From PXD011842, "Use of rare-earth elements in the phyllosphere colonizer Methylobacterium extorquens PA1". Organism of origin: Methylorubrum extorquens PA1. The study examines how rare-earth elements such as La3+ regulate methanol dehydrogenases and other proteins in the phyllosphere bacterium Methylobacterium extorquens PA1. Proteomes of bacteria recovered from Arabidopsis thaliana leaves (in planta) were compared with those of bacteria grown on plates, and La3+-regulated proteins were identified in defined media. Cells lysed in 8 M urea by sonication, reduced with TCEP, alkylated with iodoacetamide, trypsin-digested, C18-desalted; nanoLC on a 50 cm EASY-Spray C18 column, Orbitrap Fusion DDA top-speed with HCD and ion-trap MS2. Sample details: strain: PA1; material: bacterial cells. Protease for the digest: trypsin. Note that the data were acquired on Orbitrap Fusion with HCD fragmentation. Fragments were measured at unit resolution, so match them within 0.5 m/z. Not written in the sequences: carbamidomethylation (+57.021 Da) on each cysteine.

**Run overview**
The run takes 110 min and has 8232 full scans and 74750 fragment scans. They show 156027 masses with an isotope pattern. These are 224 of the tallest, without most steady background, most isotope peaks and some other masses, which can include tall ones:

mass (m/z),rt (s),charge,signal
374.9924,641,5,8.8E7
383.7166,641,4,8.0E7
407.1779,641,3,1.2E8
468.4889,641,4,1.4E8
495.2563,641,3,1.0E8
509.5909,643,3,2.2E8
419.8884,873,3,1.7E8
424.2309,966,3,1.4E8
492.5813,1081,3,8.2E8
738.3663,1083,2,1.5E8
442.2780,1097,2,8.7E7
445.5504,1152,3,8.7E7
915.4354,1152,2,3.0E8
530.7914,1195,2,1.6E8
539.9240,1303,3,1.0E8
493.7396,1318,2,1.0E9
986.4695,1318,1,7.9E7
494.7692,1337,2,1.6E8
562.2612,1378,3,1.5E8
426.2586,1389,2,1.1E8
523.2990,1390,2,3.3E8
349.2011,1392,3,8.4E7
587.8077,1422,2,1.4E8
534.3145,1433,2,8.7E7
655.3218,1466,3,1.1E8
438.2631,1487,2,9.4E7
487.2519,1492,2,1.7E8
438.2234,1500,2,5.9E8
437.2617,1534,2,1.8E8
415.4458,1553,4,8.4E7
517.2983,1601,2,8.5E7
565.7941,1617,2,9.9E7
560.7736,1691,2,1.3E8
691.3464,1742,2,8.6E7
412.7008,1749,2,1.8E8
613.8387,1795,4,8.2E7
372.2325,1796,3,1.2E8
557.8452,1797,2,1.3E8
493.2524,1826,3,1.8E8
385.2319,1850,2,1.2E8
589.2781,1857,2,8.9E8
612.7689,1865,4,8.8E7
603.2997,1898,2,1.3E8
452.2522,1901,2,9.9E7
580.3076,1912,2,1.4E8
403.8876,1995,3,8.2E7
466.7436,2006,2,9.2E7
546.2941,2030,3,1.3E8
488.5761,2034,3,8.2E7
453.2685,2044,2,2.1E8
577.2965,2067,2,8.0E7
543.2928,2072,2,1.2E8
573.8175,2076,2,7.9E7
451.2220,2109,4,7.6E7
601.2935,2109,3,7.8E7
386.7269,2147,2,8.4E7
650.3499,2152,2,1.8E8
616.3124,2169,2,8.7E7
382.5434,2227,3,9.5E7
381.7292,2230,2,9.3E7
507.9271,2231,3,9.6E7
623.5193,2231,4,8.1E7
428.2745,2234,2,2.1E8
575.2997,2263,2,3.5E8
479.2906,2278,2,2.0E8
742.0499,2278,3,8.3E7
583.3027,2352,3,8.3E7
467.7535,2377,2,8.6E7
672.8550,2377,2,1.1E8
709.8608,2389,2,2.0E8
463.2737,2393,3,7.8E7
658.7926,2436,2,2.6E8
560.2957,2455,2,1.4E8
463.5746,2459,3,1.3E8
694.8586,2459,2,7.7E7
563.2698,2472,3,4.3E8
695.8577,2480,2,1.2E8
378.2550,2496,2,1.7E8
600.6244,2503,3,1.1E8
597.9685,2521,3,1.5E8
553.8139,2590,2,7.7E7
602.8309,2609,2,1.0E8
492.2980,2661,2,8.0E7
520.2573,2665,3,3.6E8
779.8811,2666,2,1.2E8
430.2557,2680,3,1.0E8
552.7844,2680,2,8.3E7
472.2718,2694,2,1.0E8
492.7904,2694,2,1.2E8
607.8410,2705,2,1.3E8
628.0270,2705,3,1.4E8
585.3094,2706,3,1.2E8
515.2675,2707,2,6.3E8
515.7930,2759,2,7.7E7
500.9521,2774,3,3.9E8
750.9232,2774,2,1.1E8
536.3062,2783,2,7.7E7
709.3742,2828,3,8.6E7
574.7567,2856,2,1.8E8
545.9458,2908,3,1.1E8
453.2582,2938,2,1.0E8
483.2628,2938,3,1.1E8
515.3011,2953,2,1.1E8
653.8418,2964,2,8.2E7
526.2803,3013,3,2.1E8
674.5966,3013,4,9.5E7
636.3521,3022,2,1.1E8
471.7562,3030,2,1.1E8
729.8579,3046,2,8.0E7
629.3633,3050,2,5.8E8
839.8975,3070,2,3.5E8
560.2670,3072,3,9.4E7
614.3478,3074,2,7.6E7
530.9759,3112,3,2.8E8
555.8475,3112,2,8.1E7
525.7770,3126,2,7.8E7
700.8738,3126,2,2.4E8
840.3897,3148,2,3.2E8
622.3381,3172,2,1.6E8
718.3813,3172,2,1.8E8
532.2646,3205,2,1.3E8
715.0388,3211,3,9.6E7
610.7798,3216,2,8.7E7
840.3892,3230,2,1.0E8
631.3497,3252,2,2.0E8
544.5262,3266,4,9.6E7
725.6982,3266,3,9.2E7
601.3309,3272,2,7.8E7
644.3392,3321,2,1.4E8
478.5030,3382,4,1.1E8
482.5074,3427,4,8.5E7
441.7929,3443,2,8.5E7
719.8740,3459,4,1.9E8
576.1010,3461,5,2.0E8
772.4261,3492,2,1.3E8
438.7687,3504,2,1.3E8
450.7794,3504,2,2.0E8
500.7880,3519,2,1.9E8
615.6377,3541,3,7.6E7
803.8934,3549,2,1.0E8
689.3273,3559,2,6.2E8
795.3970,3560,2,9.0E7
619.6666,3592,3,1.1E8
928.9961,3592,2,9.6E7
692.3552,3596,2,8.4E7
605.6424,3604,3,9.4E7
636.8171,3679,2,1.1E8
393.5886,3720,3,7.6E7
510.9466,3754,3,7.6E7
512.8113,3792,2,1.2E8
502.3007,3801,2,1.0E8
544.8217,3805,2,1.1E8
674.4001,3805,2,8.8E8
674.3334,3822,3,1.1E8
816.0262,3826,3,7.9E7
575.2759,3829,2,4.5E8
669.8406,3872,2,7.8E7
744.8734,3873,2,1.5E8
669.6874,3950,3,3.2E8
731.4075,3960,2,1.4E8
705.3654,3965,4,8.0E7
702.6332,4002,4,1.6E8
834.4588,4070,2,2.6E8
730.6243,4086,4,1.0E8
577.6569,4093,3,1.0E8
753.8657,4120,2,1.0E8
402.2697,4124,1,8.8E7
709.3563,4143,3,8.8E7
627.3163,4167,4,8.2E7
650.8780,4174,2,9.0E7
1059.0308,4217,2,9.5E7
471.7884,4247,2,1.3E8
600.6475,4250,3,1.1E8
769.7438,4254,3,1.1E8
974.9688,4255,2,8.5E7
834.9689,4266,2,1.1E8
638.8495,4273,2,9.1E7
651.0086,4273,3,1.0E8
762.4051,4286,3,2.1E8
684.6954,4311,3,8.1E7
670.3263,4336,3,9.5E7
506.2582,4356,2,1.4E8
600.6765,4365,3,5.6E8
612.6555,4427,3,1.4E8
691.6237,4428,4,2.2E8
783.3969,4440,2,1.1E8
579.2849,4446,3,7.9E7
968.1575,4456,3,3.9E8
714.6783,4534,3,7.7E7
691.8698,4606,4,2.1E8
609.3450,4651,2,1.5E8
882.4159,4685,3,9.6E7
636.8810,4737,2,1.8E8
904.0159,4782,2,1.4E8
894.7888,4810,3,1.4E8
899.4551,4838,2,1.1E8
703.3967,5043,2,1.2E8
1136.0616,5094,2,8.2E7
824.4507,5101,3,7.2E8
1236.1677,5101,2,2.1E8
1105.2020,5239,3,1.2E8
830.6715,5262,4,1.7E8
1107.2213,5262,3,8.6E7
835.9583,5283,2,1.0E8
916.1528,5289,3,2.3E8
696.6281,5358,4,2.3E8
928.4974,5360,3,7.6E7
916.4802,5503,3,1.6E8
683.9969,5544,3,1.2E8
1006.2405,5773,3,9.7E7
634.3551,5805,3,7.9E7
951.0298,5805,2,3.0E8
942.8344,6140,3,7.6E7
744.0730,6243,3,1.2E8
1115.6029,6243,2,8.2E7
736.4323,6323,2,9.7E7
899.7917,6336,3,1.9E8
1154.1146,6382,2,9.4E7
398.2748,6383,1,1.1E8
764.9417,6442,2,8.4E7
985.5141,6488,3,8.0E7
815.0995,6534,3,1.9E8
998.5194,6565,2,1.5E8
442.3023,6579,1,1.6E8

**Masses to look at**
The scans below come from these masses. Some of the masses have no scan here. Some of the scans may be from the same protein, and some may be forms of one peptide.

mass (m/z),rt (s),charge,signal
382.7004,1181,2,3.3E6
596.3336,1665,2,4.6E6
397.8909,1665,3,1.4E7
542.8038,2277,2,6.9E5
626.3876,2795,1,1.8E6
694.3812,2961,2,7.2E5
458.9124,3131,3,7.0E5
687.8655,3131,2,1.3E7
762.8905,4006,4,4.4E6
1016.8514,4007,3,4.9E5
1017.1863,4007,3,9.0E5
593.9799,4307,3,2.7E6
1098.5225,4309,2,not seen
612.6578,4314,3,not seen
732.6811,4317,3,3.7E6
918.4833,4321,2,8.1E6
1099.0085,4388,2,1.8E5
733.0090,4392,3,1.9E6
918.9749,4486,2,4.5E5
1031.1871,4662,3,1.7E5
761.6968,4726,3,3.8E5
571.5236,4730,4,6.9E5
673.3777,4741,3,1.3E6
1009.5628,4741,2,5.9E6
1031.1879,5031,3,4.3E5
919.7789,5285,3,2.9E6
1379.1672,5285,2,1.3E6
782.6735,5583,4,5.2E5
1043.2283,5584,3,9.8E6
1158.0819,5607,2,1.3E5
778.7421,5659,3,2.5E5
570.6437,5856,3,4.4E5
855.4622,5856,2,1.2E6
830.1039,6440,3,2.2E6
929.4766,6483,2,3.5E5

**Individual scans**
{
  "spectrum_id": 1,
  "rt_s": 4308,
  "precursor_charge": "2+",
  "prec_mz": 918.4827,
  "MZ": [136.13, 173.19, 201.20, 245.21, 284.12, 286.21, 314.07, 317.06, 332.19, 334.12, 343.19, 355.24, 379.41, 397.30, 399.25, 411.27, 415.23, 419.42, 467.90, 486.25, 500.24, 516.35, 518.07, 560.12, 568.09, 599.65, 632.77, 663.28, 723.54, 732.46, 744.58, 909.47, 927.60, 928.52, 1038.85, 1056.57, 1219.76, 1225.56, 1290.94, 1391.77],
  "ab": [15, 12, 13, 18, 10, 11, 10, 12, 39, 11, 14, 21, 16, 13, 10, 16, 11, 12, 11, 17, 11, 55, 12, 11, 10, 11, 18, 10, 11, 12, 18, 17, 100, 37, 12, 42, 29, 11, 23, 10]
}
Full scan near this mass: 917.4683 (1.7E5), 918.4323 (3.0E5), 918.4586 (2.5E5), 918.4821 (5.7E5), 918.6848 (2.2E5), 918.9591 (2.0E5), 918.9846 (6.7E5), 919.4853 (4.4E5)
Best candidate: LMSLTAYEPSGAVALNAK
Probability correct: 90%
Ions assigned: 136.13 imm. Y, 201.20 y2-17, 245.21 b2, 332.19 y3 or b3, 516.35 y5, 927.60 y10, 928.52 y10 isotope, 1056.57 y11, 1219.76 y12, 1391.77 y14 or b14

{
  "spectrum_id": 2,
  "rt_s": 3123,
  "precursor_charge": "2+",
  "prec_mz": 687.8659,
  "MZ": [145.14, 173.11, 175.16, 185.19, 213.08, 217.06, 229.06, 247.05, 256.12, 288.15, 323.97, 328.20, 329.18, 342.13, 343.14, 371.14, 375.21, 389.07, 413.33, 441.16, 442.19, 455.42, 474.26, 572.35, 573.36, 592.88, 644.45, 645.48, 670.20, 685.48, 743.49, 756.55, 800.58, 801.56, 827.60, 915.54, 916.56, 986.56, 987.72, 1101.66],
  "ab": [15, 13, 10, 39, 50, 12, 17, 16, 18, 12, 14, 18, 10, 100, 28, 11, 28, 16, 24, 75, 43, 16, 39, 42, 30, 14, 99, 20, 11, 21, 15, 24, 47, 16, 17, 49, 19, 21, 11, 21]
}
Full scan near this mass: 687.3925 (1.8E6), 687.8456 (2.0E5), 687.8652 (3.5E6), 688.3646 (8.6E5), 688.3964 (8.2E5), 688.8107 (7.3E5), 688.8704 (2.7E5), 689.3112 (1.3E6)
Best candidate: ATTDADGVAVVSLR
Probability correct: 99%
Ions assigned: 145.14 a2, 173.11 b2, 175.16 y1, 256.12 b3-18, 288.15 y2, 371.14 b4-18, 375.21 y3, 389.07 b4, 474.26 y4, 592.88 y12-18^2+, 644.45 y6, 645.48 y6 isotope, 743.49 y7, 800.58 y8, 801.56 y8 isotope, 915.54 y9, 916.56 y9 isotope, 986.56 y10, 987.72 y10 isotope, 1101.66 y11

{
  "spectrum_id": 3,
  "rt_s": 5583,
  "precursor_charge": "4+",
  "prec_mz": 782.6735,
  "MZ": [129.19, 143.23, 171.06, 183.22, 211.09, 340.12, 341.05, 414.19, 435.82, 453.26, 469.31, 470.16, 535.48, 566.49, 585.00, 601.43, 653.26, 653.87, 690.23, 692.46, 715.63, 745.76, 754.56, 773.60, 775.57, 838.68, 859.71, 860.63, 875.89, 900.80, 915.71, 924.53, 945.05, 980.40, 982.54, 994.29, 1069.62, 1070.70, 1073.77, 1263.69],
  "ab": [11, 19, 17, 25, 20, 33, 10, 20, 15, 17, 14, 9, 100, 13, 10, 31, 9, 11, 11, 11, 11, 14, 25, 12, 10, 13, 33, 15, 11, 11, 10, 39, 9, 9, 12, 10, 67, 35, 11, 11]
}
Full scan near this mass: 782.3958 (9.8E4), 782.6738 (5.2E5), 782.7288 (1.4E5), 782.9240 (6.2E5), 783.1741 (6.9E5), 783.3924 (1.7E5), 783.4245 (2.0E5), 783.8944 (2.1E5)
Best candidate: AVSGPTAPWDKIVGQPLEIVPLEEPAAASGK
Probability correct: 90%
Ions assigned: 129.19 y1-18, 143.23 a2, 171.06 b2, 535.48 y11^2+, 585.00 y12^2+, 601.43 y7, 754.56 b15^2+ or y22^3+, 859.71 b17^2+, 982.54 b10, 1069.62 y11, 1070.70 y11 isotope, 1073.77 y21^2+

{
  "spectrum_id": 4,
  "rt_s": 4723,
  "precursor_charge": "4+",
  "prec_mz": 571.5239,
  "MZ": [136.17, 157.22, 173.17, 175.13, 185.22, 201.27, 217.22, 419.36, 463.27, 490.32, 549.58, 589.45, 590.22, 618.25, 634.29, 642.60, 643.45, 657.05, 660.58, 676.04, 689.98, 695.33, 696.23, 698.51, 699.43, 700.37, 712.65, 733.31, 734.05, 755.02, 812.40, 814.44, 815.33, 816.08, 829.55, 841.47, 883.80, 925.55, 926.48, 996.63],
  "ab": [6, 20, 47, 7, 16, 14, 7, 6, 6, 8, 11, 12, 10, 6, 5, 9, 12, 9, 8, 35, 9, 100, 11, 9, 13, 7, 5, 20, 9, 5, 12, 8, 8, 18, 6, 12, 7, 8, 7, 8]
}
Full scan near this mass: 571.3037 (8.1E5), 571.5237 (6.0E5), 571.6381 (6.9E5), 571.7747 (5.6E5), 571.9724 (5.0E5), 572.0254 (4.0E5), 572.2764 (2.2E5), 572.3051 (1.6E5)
Best candidate: SIDSDHYDERLEGYLAMLR
Probability correct: 98%
Ions assigned: 136.17 imm. Y, 157.22 y1-18, 173.17 a2, 175.13 y1, 201.27 b2, 419.36 y3, 490.32 y4, 589.45 y14^3+, 676.04 y11^2+, 695.33 y17^3+, 733.31 y12^2+, 883.80 y14^2+

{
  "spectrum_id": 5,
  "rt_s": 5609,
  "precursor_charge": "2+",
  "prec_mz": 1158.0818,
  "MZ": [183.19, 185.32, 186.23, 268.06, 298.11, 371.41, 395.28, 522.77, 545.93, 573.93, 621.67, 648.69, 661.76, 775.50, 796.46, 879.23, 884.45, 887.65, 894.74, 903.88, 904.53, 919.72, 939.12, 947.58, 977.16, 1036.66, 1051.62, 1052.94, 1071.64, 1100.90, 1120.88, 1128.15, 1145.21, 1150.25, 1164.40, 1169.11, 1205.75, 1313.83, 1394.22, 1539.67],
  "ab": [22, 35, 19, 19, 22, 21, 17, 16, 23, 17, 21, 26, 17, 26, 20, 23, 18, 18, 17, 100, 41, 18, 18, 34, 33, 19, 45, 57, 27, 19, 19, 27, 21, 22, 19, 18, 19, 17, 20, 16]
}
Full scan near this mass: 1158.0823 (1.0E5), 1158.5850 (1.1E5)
Best candidate: IVPLSPGLDDAWFENDGQLTK
Probability correct: 90%
Ions assigned: 185.32 a2, 395.28 a4, 775.50 y7, 894.74 y16-18^2+, 903.88 y16^2+, 904.53 y8, 1051.62 y9

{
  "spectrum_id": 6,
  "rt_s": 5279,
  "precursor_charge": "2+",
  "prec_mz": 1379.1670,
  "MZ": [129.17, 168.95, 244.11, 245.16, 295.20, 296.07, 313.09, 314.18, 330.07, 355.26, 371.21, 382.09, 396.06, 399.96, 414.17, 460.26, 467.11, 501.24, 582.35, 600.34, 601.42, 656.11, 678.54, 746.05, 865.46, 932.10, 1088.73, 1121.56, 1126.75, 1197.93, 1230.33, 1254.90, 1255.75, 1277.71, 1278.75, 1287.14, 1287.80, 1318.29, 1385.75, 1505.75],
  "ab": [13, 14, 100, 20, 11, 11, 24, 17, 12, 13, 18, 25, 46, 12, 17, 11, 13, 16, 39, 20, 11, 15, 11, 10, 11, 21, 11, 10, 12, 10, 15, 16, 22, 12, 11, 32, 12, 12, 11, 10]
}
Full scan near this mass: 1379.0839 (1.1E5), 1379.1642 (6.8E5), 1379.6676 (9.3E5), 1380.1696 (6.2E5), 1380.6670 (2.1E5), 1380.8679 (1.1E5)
Best candidate: VSPSQTPALADADSYGATFAFTVTDPK
Probability correct: 90%
Ions assigned: 129.17 y1-18, 168.95 b2-18, 244.11 y2, 371.21 b4, 460.26 y4, 582.35 b6-18, 600.34 b6, 601.42 b6 isotope, 1121.56 b12-17, 1126.75 y10, 1254.90 y12

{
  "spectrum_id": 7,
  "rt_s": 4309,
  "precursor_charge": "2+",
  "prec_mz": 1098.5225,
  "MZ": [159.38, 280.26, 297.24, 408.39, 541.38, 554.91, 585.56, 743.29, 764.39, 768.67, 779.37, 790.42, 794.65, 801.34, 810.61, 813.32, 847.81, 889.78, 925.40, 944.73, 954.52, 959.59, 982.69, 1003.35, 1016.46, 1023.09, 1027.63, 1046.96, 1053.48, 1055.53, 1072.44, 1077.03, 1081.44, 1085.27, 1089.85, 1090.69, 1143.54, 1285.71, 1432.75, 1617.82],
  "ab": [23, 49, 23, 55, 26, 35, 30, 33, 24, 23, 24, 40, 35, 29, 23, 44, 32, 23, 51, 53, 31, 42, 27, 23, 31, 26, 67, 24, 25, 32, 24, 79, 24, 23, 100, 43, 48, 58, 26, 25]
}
Best candidate: AAHQGDALFAAAYDNGYWVR
Probability correct: 90%
Ions assigned: 159.38 imm. W, 280.26 b3, 408.39 b4, 764.39 b8, 794.65 y6, 982.69 b10, 1027.63 y18^2+, 1053.48 b11, 1072.44 y8, 1089.85 precursor-18^2+, 1143.54 y9, 1285.71 y11, 1432.75 y12

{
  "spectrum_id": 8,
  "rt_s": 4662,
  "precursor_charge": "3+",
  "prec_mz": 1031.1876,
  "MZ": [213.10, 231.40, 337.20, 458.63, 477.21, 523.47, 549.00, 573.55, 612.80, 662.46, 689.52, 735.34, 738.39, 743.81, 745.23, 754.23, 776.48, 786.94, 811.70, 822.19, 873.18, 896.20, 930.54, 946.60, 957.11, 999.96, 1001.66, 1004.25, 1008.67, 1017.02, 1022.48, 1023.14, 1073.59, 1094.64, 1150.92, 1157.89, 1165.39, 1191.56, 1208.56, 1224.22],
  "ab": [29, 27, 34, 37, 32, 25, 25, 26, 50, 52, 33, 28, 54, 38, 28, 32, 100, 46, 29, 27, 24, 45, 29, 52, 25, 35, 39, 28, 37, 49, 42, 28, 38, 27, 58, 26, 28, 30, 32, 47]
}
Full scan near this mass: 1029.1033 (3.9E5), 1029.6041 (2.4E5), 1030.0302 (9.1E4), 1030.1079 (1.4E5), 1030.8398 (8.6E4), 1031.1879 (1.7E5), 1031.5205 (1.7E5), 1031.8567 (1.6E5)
Best candidate: VLFEGRPLDGASVVATDGVNFK[Carbamyl]SEADQAR
Probability correct: 40%
Ions assigned: 213.10 b2, 689.52 y6, 776.48 y7, 930.54 y8-17, 999.96 b20^2+, 1094.64 y9, 1208.56 y10

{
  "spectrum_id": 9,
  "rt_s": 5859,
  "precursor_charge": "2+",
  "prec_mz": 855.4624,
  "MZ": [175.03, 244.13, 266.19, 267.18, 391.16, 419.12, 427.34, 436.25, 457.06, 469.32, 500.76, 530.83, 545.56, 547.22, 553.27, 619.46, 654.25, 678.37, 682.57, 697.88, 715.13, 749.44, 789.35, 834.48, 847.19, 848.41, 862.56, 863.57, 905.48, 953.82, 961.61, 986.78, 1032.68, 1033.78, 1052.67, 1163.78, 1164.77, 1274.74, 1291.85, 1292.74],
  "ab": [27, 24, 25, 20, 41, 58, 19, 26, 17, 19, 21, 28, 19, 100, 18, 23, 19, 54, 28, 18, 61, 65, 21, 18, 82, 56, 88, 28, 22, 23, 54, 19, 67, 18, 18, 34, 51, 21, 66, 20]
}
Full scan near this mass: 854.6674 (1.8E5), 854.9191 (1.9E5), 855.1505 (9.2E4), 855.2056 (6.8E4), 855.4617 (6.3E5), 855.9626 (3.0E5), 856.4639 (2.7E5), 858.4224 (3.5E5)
Best candidate: [Gln->pyro-Glu]-QVAHQMAVGFLASVLR
Probability correct: 99%
Ions assigned: 175.03 y1, 391.16 a4, 419.12 b4, 545.56 y5, 547.22 b5, 678.37 b6, 715.13 y13^2+, 749.44 b7, 862.56 y8, 863.57 y8 isotope, 905.48 b9, 961.61 y9, 1032.68 y10, 1033.78 y10 isotope, 1052.67 b10, 1163.78 y11, 1274.74 y12-17, 1291.85 y12, 1292.74 y12 isotope

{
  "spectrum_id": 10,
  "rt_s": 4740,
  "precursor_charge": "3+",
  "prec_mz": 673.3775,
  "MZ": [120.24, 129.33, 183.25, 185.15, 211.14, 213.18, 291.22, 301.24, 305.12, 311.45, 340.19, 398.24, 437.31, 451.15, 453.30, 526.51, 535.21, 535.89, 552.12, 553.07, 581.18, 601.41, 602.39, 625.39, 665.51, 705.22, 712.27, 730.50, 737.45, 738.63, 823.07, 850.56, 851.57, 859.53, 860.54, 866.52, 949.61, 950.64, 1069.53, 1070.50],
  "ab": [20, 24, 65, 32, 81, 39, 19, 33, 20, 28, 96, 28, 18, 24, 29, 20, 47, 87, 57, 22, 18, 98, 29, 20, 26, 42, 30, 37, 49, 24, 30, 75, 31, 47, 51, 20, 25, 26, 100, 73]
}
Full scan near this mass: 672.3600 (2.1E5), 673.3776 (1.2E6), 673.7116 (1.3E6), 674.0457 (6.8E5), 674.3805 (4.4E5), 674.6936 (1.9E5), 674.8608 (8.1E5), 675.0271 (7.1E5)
Against scan 3, this peptide measures about 1109.55 Da lighter. Shared peaks include that scan's y7, y11 and y11^2+.
Best candidate: IVGQPLEIVPLEEPAAASGK
Probability correct: 90%
Ions assigned: 185.15 a2, 213.18 b2, 291.22 y3, 301.24 y7^2+, 398.24 b4, 526.51 y11-18^2+, 535.21 y11^2+, 601.41 y7, 602.39 y7 isotope, 730.50 y8, 737.45 b7, 738.63 b7 isotope, 850.56 b8, 851.57 b8 isotope, 859.53 y9, 949.61 b9, 1069.53 y11, 1070.50 y11 isotope

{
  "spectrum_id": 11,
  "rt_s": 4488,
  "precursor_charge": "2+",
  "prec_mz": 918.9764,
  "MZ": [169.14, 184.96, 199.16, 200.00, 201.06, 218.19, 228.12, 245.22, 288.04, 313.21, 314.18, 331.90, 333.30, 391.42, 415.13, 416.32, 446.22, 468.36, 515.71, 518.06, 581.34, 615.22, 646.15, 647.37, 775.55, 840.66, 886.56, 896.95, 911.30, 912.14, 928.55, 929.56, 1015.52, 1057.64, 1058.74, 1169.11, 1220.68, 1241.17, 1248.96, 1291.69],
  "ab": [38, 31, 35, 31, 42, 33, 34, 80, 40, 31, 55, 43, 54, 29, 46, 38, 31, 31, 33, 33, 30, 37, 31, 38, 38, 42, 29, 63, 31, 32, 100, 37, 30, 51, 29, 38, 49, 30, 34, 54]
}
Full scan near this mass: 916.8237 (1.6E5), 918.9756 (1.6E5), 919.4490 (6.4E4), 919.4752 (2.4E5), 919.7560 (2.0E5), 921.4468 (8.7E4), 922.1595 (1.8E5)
Best candidate: LMSLTAYEPSGAVALN[Deamidated]AK
Probability correct: 99%
Ions assigned: 218.19 y2, 245.22 b2, 314.18 b3-18, 333.30 y3, 446.22 y4, 928.55 y10, 929.56 y10 isotope, 1057.64 y11, 1058.74 y11 isotope, 1220.68 y12, 1291.69 y13

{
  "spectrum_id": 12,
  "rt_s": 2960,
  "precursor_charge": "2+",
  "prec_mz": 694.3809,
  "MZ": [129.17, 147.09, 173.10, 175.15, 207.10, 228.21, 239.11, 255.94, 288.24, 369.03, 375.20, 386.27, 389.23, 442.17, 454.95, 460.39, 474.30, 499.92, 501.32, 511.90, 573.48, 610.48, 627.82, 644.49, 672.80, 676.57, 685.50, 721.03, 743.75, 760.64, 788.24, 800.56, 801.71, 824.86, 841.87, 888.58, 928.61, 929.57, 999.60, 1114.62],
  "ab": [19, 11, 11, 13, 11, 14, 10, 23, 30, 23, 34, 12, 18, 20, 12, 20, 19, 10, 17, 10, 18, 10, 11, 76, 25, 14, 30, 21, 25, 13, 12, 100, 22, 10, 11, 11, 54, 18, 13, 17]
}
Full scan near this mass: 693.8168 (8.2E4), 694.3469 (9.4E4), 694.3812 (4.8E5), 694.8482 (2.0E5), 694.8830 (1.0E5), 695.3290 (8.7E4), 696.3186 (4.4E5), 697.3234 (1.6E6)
Best candidate: ATTDAQGVAVVSLR
Probability correct: 99%
Ions assigned: 173.10 b2, 175.15 y1, 288.24 y2, 375.20 y3, 389.23 b4, 442.17 b5-18, 460.39 b5, 474.30 y4, 573.48 y5, 644.49 y6, 685.50 precursor-18^2+, 800.56 y8, 801.71 y8 isotope, 928.61 y9, 929.57 y9 isotope, 999.60 y10, 1114.62 y11

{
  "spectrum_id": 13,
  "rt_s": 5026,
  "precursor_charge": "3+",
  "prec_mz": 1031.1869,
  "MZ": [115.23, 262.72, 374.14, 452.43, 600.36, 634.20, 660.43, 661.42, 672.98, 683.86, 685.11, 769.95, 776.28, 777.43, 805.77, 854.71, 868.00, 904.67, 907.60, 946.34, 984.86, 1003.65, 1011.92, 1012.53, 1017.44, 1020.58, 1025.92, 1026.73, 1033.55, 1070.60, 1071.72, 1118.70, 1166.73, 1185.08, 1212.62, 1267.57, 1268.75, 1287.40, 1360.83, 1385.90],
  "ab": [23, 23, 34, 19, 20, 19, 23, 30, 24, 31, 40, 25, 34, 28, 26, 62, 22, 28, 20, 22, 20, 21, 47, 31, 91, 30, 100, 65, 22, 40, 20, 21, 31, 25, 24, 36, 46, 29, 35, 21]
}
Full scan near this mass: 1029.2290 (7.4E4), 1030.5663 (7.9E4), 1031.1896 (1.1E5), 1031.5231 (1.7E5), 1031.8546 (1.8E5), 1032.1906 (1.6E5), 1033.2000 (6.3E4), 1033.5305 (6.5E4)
Best candidate: not identified

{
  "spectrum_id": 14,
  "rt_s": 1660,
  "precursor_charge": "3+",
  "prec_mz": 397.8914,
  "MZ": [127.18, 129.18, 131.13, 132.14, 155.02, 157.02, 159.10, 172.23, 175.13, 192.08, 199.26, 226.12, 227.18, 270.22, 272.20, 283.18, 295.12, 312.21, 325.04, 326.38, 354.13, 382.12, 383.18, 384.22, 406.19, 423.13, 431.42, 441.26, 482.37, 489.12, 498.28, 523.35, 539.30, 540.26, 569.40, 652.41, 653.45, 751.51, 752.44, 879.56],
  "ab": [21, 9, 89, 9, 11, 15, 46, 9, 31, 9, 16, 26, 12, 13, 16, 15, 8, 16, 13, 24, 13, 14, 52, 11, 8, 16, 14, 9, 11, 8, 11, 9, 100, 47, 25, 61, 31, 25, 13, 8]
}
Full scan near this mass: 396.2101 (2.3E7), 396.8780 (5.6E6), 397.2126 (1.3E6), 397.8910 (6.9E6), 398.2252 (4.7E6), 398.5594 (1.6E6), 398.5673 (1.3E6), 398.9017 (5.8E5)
Best candidate: SAGPQVLGVAHR
Probability correct: 99%
Ions assigned: 131.13 a2, 159.10 b2, 175.13 y1, 192.08 y3^2+, 270.22 y5^2+, 295.12 b4-18 or y2-17, 312.21 y2, 383.18 y3, 384.22 y3 isotope, 423.13 b5-18, 441.26 b5, 482.37 y4, 489.12 y9^2+, 539.30 y5, 652.41 y6, 653.45 y6 isotope, 751.51 y7, 752.44 y7 isotope, 879.56 y8

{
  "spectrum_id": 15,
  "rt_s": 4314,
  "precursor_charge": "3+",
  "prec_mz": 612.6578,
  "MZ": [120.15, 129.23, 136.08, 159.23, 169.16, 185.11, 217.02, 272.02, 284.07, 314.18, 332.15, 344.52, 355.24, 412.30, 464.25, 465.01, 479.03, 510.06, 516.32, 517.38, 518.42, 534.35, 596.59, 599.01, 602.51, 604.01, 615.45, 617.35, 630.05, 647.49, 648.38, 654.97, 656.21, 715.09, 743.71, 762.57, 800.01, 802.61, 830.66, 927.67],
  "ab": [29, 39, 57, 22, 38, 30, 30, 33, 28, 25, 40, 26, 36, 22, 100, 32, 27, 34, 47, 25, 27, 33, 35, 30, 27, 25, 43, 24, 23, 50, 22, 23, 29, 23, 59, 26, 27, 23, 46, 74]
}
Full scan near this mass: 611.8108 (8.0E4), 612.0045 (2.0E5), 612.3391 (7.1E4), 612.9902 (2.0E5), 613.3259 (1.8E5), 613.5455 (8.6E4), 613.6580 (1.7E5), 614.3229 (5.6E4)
Best candidate: LMSLTAYEPSGAVALNAK
Probability correct: 90%
Ions assigned: 129.23 y1-18, 136.08 imm. Y, 217.02 a2, 314.18 b3-18 or y3-18, 332.15 y3 or b3, 464.25 y10^2+, 516.32 y5, 518.42 a5, 602.51 b12-18^2+, 615.45 y6, 617.35 b6, 743.71 y8, 762.57 b7-18, 830.66 y9, 927.67 y10

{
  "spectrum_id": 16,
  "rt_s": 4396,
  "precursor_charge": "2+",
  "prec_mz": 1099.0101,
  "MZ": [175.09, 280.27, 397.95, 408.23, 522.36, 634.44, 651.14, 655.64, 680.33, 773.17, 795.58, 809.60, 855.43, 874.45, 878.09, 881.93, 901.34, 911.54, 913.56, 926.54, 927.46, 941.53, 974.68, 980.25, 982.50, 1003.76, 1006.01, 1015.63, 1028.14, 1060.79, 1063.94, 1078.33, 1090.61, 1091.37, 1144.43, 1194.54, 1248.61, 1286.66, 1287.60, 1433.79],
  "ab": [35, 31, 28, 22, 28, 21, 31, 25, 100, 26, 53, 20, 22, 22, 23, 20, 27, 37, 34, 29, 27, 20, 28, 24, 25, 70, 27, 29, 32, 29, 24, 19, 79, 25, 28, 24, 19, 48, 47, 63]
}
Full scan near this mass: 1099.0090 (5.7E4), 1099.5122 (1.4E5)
Against scan 7, this peptide measures about 0.98 Da heavier. The peaks in common include that scan's b3, b4 and b10.
Best candidate: AAHQGDALFAAAYDN[Deamidated]GYWVR
Probability correct: 98%
Ions assigned: 175.09 y1, 280.27 b3, 408.23 b4, 634.44 b7-17, 651.14 b7, 680.33 y5, 795.58 y6, 809.60 y14^2+, 911.54 b9, 982.50 b10, 1028.14 y18^2+, 1063.94 y19^2+, 1144.43 y9, 1286.66 y11, 1433.79 y12

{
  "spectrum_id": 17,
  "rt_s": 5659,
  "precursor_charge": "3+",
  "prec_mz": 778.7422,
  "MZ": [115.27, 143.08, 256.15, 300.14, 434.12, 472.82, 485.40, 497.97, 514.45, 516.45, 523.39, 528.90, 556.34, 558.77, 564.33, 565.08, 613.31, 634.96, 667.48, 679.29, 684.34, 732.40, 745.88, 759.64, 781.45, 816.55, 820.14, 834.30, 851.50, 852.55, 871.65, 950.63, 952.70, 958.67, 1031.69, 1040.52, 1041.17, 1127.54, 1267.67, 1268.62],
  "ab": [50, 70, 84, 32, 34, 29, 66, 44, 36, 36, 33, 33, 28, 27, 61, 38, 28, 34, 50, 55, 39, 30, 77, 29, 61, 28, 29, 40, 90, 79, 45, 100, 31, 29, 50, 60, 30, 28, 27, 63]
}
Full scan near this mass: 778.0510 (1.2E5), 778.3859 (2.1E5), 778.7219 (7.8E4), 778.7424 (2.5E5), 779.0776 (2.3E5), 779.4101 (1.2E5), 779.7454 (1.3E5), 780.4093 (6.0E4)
Best candidate: [Carbamyl]-VLFEGRPLDGASVVATDGVNFK
Probability correct: 40%
Ions assigned: 115.27 a1, 143.08 b1, 256.15 b2, 564.33 y5, 679.29 y6, 851.50 y8, 950.63 y9, 1040.52 y20^2+, 1127.54 b10, 1267.67 b12-18

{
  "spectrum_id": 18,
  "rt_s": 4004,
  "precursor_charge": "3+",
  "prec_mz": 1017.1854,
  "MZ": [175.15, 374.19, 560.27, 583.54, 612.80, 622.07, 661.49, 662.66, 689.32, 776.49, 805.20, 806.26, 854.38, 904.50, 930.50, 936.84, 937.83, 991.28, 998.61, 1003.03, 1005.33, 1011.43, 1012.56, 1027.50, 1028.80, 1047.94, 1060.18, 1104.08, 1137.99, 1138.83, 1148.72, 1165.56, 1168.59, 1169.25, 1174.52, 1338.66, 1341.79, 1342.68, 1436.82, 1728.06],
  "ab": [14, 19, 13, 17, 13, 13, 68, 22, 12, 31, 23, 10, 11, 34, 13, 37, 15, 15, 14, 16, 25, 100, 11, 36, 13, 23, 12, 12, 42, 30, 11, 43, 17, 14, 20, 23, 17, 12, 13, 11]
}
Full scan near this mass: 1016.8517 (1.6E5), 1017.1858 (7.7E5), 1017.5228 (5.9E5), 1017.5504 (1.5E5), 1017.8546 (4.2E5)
Best candidate: VLFEGRPLDGASVVATDGVNFKSEADQAR isolated at M+1
Probability correct: 90%
Ions assigned: 175.15 y1, 374.19 y3, 560.27 y5, 583.54 y10^2+, 622.07 b12^2+, 661.49 y12^2+, 689.32 y6, 776.49 y7, 805.20 y15^2+, 904.50 y8, 1027.50 b9, 1060.18 y21-18^2+, 1165.56 y10, 1174.52 y23^2+, 1338.66 b26^2+, 1341.79 b13, 1342.68 b13 isotope, 1436.82 y13, 1728.06 b17

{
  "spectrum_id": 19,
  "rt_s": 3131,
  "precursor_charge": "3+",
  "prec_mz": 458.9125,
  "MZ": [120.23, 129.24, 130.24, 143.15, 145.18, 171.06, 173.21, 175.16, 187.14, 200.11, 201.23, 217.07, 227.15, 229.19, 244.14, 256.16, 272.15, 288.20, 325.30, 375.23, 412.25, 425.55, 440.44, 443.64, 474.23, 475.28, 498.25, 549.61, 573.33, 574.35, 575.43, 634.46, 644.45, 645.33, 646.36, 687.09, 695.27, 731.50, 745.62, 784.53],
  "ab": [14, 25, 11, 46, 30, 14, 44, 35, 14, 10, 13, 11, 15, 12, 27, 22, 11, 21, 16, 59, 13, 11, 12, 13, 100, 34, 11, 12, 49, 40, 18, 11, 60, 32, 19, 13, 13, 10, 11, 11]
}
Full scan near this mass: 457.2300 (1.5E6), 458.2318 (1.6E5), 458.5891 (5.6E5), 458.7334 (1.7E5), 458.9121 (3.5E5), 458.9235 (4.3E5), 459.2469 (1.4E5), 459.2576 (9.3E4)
The same neutral mass as scan 2, at another charge and at about the same time. The peaks in common include that scan's b2, y1, y2, y3, y4 and y6.
Best candidate: ATTDADGVAVVSLR
Probability correct: 99%
Ions assigned: 145.18 a2, 173.21 b2, 175.16 y1, 256.16 b3-18, 288.20 y2, 375.23 y3, 474.23 y4, 475.28 y4 isotope, 573.33 y5, 644.45 y6, 645.33 y6 isotope

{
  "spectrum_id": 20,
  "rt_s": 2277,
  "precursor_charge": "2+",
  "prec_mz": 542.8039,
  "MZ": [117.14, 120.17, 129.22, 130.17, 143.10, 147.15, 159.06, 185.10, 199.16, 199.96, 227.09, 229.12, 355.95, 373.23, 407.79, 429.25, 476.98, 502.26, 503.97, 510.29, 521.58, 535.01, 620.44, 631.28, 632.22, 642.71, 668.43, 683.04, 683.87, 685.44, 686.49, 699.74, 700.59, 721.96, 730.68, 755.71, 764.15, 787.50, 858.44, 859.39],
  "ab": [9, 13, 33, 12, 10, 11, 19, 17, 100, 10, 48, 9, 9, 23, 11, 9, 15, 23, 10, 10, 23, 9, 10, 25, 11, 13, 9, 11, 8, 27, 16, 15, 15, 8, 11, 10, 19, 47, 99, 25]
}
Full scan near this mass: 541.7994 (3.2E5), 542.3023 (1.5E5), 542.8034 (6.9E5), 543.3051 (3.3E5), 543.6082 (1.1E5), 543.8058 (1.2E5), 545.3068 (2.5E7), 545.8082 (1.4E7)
Best candidate: LIAGVEEPTR
Probability correct: 99%
Ions assigned: 199.16 a2, 227.09 b2, 373.23 y3, 502.26 y4, 631.28 y5, 632.22 y5 isotope, 787.50 y7, 858.44 y8, 859.39 y8 isotope

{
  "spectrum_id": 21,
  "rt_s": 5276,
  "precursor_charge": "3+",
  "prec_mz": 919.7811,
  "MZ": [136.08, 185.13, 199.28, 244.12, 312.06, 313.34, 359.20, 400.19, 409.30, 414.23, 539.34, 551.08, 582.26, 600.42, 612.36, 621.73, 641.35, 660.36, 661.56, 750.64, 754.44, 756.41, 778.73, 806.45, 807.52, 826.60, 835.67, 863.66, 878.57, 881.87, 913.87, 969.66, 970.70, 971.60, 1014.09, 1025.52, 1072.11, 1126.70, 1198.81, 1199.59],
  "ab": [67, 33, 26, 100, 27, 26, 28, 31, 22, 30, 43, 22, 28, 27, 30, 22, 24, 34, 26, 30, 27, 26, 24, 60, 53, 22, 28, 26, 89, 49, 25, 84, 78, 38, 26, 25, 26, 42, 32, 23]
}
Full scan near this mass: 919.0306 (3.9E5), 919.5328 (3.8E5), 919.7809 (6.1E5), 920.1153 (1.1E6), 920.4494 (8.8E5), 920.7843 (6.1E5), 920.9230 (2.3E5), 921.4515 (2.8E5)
Same neutral mass as scan 6, in a different charge state and at about the same time. Shared peaks include scan 6's b6, y2 and y10.
Best candidate: VSPSQTPALADADSYGATFAFTVTDPK
Probability correct: 90%
Ions assigned: 136.08 imm. Y, 244.12 y2, 359.20 y3, 582.26 b6-18, 600.42 b6, 660.36 y6, 863.66 b9-18, 878.57 y8, 913.87 precursor-18^3+, 1025.52 y9, 1126.70 y10

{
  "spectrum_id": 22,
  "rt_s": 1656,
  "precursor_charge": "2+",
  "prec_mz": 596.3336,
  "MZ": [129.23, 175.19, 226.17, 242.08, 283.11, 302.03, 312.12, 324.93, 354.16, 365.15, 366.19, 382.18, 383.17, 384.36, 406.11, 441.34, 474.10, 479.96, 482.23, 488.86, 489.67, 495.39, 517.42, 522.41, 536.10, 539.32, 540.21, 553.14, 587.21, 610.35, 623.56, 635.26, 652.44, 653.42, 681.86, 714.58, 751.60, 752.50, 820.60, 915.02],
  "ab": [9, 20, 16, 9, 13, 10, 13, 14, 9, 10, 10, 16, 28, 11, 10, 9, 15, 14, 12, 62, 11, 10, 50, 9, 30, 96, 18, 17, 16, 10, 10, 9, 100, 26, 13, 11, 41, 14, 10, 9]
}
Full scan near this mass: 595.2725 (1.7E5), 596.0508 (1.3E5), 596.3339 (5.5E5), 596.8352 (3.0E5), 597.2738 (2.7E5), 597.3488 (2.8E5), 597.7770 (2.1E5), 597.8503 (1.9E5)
The same neutral mass as scan 14, in a different charge state and at about the same time. Recurring here: scan 14's y1, y2, y3, y4, y5, y6, y7 and y9^2+.
Best candidate: SAGPQVLGVAHR
Probability correct: 99%
Ions assigned: 175.19 y1, 312.12 y2, 365.15 y3-18, 366.19 y3-17, 383.17 y3, 441.34 b5, 482.23 y4, 488.86 y9^2+, 517.42 y10^2+, 522.41 b6-18 or y5-17, 539.32 y5, 553.14 y11^2+, 587.21 precursor-18^2+, 635.26 b7-18 or y6-17, 652.44 y6, 751.60 y7, 752.50 y7 isotope

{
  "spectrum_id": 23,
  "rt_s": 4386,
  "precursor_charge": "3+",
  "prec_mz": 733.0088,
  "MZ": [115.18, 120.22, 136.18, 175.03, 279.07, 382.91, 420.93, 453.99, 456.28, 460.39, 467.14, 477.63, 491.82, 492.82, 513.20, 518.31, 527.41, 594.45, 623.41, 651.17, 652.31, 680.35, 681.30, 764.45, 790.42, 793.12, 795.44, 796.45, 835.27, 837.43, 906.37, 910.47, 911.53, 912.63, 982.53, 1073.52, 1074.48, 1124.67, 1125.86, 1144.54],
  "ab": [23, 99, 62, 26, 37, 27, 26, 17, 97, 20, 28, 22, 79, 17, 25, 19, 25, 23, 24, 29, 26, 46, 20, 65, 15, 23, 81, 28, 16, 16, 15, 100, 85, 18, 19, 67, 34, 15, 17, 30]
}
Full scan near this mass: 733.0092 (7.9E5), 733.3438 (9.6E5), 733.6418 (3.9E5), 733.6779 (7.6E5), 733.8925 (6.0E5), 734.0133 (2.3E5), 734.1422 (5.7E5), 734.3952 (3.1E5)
The same neutral mass as scan 16, at another charge and at about the same time. The peaks in common include scan 16's b10, y1, y5, y6 and y9.
Best candidate: AAHQGDALFAAAYDN[Deamidated]GYWVR
Probability correct: 98%
Ions assigned: 115.18 a2, 120.22 imm. F, 136.18 imm. Y, 175.03 y1, 382.91 b8^2+, 456.28 b9^2+, 460.39 y3, 491.82 b10^2+, 518.31 b11-18^2+, 527.41 b11^2+, 623.41 y4, 680.35 y5, 681.30 y5 isotope, 764.45 b8, 795.44 y6, 796.45 y6 isotope, 910.47 y7, 982.53 b10, 1073.52 y8, 1074.48 y8 isotope, 1124.67 b12, 1144.54 y9

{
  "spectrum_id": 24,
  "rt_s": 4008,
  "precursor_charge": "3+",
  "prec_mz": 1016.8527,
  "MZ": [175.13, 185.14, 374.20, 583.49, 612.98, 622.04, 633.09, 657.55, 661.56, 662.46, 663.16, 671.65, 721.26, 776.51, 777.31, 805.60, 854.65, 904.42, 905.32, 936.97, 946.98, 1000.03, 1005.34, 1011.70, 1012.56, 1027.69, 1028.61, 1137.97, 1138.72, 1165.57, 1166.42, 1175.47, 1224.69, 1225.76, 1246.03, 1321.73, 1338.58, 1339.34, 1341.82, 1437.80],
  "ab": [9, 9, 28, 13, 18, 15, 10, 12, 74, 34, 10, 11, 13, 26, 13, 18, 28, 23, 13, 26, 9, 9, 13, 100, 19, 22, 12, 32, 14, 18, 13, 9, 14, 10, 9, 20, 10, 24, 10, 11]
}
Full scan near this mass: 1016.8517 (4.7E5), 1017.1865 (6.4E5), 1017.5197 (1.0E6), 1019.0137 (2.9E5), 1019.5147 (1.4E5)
Best candidate: VLFEGRPLDGASVVATDGVNFKSEADQAR
Probability correct: 90%
Ions assigned: 175.13 y1, 185.14 a2, 374.20 y3, 583.49 y10^2+, 622.04 b12^2+, 633.09 y11^2+, 661.56 y12^2+, 671.65 b13^2+, 721.26 b14^2+, 776.51 y7, 854.65 y16^2+, 904.42 y8, 905.32 y8 isotope, 1011.70 y20^2+, 1027.69 b9, 1028.61 b9 isotope, 1138.72 b11-17, 1165.57 y10, 1166.42 y10 isotope, 1224.69 b12-18, 1225.76 b12-18 isotope, 1321.73 y12, 1338.58 b26^2+, 1341.82 b13, 1437.80 b28^2+

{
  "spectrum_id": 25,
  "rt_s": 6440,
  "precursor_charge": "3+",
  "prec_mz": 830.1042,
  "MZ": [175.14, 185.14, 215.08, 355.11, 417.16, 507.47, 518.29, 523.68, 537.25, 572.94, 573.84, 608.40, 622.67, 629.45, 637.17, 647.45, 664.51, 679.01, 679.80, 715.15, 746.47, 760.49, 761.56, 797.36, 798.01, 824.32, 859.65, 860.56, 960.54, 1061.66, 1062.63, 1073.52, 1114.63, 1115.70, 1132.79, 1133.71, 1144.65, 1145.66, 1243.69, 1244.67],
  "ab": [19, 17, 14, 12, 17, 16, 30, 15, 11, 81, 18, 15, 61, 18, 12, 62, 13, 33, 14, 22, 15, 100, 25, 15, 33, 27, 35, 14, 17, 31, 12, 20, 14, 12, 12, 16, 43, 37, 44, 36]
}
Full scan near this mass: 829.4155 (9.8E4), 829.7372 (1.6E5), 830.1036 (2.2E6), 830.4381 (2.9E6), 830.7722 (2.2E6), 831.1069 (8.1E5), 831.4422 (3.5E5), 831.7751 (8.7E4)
Best candidate: DVLFRDDPDAVLATTVLETIER
Probability correct: 99%
Ions assigned: 175.14 y1, 215.08 b2, 518.29 y4, 537.25 b9^2+, 572.94 b10^2+, 622.67 b11^2+, 629.45 y5-18, 647.45 y5, 679.01 b12^2+, 746.47 b6, 760.49 y6, 761.56 y6 isotope, 824.32 precursor-18^3+, 859.65 y7, 860.56 y7 isotope, 960.54 y8, 1061.66 y9, 1062.63 y9 isotope, 1073.52 b9, 1114.63 y10-18, 1132.79 y10, 1144.65 b10, 1145.66 b10 isotope, 1243.69 b11, 1244.67 b11 isotope

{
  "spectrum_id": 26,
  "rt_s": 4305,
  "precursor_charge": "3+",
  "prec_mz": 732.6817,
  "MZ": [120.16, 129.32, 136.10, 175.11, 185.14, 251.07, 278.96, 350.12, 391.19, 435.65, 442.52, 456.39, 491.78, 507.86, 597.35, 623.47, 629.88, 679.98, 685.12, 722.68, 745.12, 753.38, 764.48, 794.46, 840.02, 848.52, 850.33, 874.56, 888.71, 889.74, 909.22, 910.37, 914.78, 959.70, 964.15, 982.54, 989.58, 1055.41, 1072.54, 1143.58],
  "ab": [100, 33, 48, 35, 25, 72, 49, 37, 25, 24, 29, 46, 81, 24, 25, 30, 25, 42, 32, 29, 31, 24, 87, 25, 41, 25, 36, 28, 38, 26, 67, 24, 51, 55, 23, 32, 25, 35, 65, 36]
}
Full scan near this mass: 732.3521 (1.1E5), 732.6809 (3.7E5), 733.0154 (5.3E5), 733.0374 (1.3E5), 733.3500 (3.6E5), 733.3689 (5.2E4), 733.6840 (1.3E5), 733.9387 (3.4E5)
The same neutral mass as scan 7, at another charge and at about the same time. Shared peaks include scan 7's b8, b10, y6, y8 and y9.
Best candidate: AAHQGDALFAAAYDNGYWVR
Probability correct: 99%
Ions assigned: 120.16 imm. F, 136.10 imm. Y, 175.11 y1, 391.19 b4-17, 456.39 b9^2+, 491.78 b10^2+, 623.47 y4, 764.48 b8, 794.46 y6, 909.22 y7, 910.37 y7 isotope, 982.54 b10, 1072.54 y8, 1143.58 y9

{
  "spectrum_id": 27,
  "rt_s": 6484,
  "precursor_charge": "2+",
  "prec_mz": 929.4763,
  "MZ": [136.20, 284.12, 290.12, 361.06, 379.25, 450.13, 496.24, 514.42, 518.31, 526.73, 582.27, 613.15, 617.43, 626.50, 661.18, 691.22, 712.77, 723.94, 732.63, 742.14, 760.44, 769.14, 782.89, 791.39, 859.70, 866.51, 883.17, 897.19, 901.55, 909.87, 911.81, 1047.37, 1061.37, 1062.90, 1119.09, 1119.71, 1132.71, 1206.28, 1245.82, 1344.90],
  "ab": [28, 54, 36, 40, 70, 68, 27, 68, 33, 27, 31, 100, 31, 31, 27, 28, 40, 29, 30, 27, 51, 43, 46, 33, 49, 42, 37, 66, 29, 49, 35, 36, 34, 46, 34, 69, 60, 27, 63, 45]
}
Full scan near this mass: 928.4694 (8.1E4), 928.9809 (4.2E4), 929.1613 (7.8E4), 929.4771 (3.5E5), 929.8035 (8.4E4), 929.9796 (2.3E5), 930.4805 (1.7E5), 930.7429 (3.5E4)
Against scan 25, this peptide measures about 630.35 Da lighter. Recurring here: that scan's y4, y6, y7 and y10. Moved by the same mass: that scan's b10 to 514.42 (b5 here), b11 to 613.15 (b6 here).
Best candidate: DDPDAVLATTVLETIER
Probability correct: 90%
Ions assigned: 496.24 b5-18, 514.42 b5, 518.31 y4, 613.15 b6, 760.44 y6, 859.70 y7, 1132.71 y10, 1245.82 y11, 1344.90 y12

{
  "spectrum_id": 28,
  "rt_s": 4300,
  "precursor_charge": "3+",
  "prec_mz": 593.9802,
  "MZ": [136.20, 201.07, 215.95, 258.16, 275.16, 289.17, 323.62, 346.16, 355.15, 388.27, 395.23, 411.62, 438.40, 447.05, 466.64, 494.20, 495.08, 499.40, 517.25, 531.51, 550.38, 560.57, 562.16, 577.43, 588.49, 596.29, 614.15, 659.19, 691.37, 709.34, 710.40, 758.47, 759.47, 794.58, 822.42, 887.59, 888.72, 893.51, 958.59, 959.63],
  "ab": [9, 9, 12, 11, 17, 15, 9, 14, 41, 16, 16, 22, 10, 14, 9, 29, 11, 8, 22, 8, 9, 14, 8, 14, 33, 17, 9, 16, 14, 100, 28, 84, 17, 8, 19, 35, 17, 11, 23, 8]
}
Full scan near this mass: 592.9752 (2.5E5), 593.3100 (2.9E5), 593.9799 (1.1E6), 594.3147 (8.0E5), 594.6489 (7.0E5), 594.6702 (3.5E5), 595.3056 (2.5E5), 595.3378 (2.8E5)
Best candidate: HDAAVTNLAEGLAELGAK
Probability correct: 99%
Ions assigned: 201.07 y2-17, 258.16 y3-17, 275.16 y3, 355.15 b7^2+, 388.27 y4, 395.23 b4, 438.40 b9-18^2+, 494.20 b5, 495.08 b5 isotope, 499.40 y5-18, 517.25 y5, 531.51 b11-18^2+, 588.49 y6, 691.37 b7-18, 709.34 b7, 710.40 b7 isotope, 758.47 y8, 759.47 y8 isotope, 822.42 b8, 887.59 y9, 888.72 y9 isotope, 893.51 b9, 958.59 y10, 959.63 y10 isotope

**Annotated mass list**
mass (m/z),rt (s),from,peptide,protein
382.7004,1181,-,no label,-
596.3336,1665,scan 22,SAGPQVLGVAHR,"Putative ABC-type Co2+ transport system, periplasmic component (B7KRY6)"
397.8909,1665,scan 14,SAGPQVLGVAHR,"Putative ABC-type Co2+ transport system, periplasmic component (B7KRY6)"
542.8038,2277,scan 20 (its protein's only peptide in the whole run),LIAGVEEPTR,ABC transporter ATP-binding protein (A0A1S1P3X9) (rests on one peptide)
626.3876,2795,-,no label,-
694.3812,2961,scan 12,ATTDAQGVAVVSLR,"a variant or close relative of Putative ABC-type Co2+ transport system, periplasmic component (B7KRY6)"
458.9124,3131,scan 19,ATTDADGVAVVSLR,"Putative ABC-type Co2+ transport system, periplasmic component (B7KRY6)"
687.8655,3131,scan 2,ATTDADGVAVVSLR,"Putative ABC-type Co2+ transport system, periplasmic component (B7KRY6)"
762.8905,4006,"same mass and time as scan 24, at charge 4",VLFEGRPLDGASVVATDGVNFKSEADQAR,"Putative ABC-type Co2+ transport system, periplasmic component (B7KRY6)"
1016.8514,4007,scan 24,VLFEGRPLDGASVVATDGVNFKSEADQAR,"Putative ABC-type Co2+ transport system, periplasmic component (B7KRY6)"
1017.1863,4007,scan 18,VLFEGRPLDGASVVATDGVNFKSEADQAR isolated at M+1,"Putative ABC-type Co2+ transport system, periplasmic component (B7KRY6)"
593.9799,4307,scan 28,HDAAVTNLAEGLAELGAK,Uncharacterized protein (A0A1S1P8M5)
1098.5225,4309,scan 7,AAHQGDALFAAAYDNGYWVR,"Putative ABC-type Co2+ transport system, periplasmic component (B7KRY6)"
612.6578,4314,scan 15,LMSLTAYEPSGAVALNAK,"Putative ABC-type Co2+ transport system, periplasmic component (B7KRY6)"
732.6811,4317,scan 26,AAHQGDALFAAAYDNGYWVR,"Putative ABC-type Co2+ transport system, periplasmic component (B7KRY6)"
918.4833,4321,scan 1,LMSLTAYEPSGAVALNAK,"Putative ABC-type Co2+ transport system, periplasmic component (B7KRY6)"
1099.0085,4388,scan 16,AAHQGDALFAAAYDN[Deamidated]GYWVR,"Putative ABC-type Co2+ transport system, periplasmic component (B7KRY6)"
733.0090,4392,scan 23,AAHQGDALFAAAYDN[Deamidated]GYWVR,"Putative ABC-type Co2+ transport system, periplasmic component (B7KRY6)"
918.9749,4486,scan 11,LMSLTAYEPSGAVALN[Deamidated]AK,"Putative ABC-type Co2+ transport system, periplasmic component (B7KRY6)"
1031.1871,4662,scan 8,VLFEGRPLDGASVVATDGVNFK[Carbamyl]SEADQAR (only a guess),"Putative ABC-type Co2+ transport system, periplasmic component (B7KRY6), if the peptide is right"
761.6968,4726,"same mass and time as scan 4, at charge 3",SIDSDHYDERLEGYLAMLR,Uncharacterized protein (A0A1S1P8M5)
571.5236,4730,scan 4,SIDSDHYDERLEGYLAMLR,Uncharacterized protein (A0A1S1P8M5)
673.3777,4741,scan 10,IVGQPLEIVPLEEPAAASGK,"Putative ABC-type Co2+ transport system, periplasmic component (B7KRY6)"
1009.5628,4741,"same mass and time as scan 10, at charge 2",IVGQPLEIVPLEEPAAASGK,"Putative ABC-type Co2+ transport system, periplasmic component (B7KRY6)"
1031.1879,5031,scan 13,no label,-
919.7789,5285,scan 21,VSPSQTPALADADSYGATFAFTVTDPK,"Putative ABC-type Co2+ transport system, periplasmic component (B7KRY6)"
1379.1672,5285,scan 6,VSPSQTPALADADSYGATFAFTVTDPK,"Putative ABC-type Co2+ transport system, periplasmic component (B7KRY6)"
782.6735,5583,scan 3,AVSGPTAPWDKIVGQPLEIVPLEEPAAASGK,"Putative ABC-type Co2+ transport system, periplasmic component (B7KRY6)"
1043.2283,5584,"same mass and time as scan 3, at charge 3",AVSGPTAPWDKIVGQPLEIVPLEEPAAASGK,"Putative ABC-type Co2+ transport system, periplasmic component (B7KRY6)"
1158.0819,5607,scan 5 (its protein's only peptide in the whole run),IVPLSPGLDDAWFENDGQLTK,Bifunctional cobalt-precorrin-7 (C(5))-methyltransferase/cobalt-precorrin-6B (C(15))-methyltransferase (A0AAX3WM54) (rests on one peptide)
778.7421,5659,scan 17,[Carbamyl]-VLFEGRPLDGASVVATDGVNFK (only a guess),"Putative ABC-type Co2+ transport system, periplasmic component (B7KRY6), if the peptide is right"
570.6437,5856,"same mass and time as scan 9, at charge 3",[Gln->pyro-Glu]-QVAHQMAVGFLASVLR,Uncharacterized protein (A0A1S1P8M5)
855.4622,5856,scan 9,[Gln->pyro-Glu]-QVAHQMAVGFLASVLR,Uncharacterized protein (A0A1S1P8M5)
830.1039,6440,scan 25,DVLFRDDPDAVLATTVLETIER,Uncharacterized protein (A0A1S1P8M5)
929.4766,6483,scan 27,DDPDAVLATTVLETIER,Uncharacterized protein (A0A1S1P8M5)

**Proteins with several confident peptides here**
- Scans 1, 2, 3, 6, 7, 10, 11, 12, 14, 15, 16, 18, 19, 21, 22, 23, 24 and 26: 9 peptides of Putative ABC-type Co2+ transport system, periplasmic component (Mchl_1473, B7KRY6, Methylorubrum extorquens) or of its close relatives. Scans 8 and 17 may belong here too.
- Scans 4, 9, 25, 27 and 28: 5 peptides of Uncharacterized protein (BK022_04880, A0A1S1P8M5, Methylorubrum extorquens). These scans cover residues 17-91 of its 102 residues.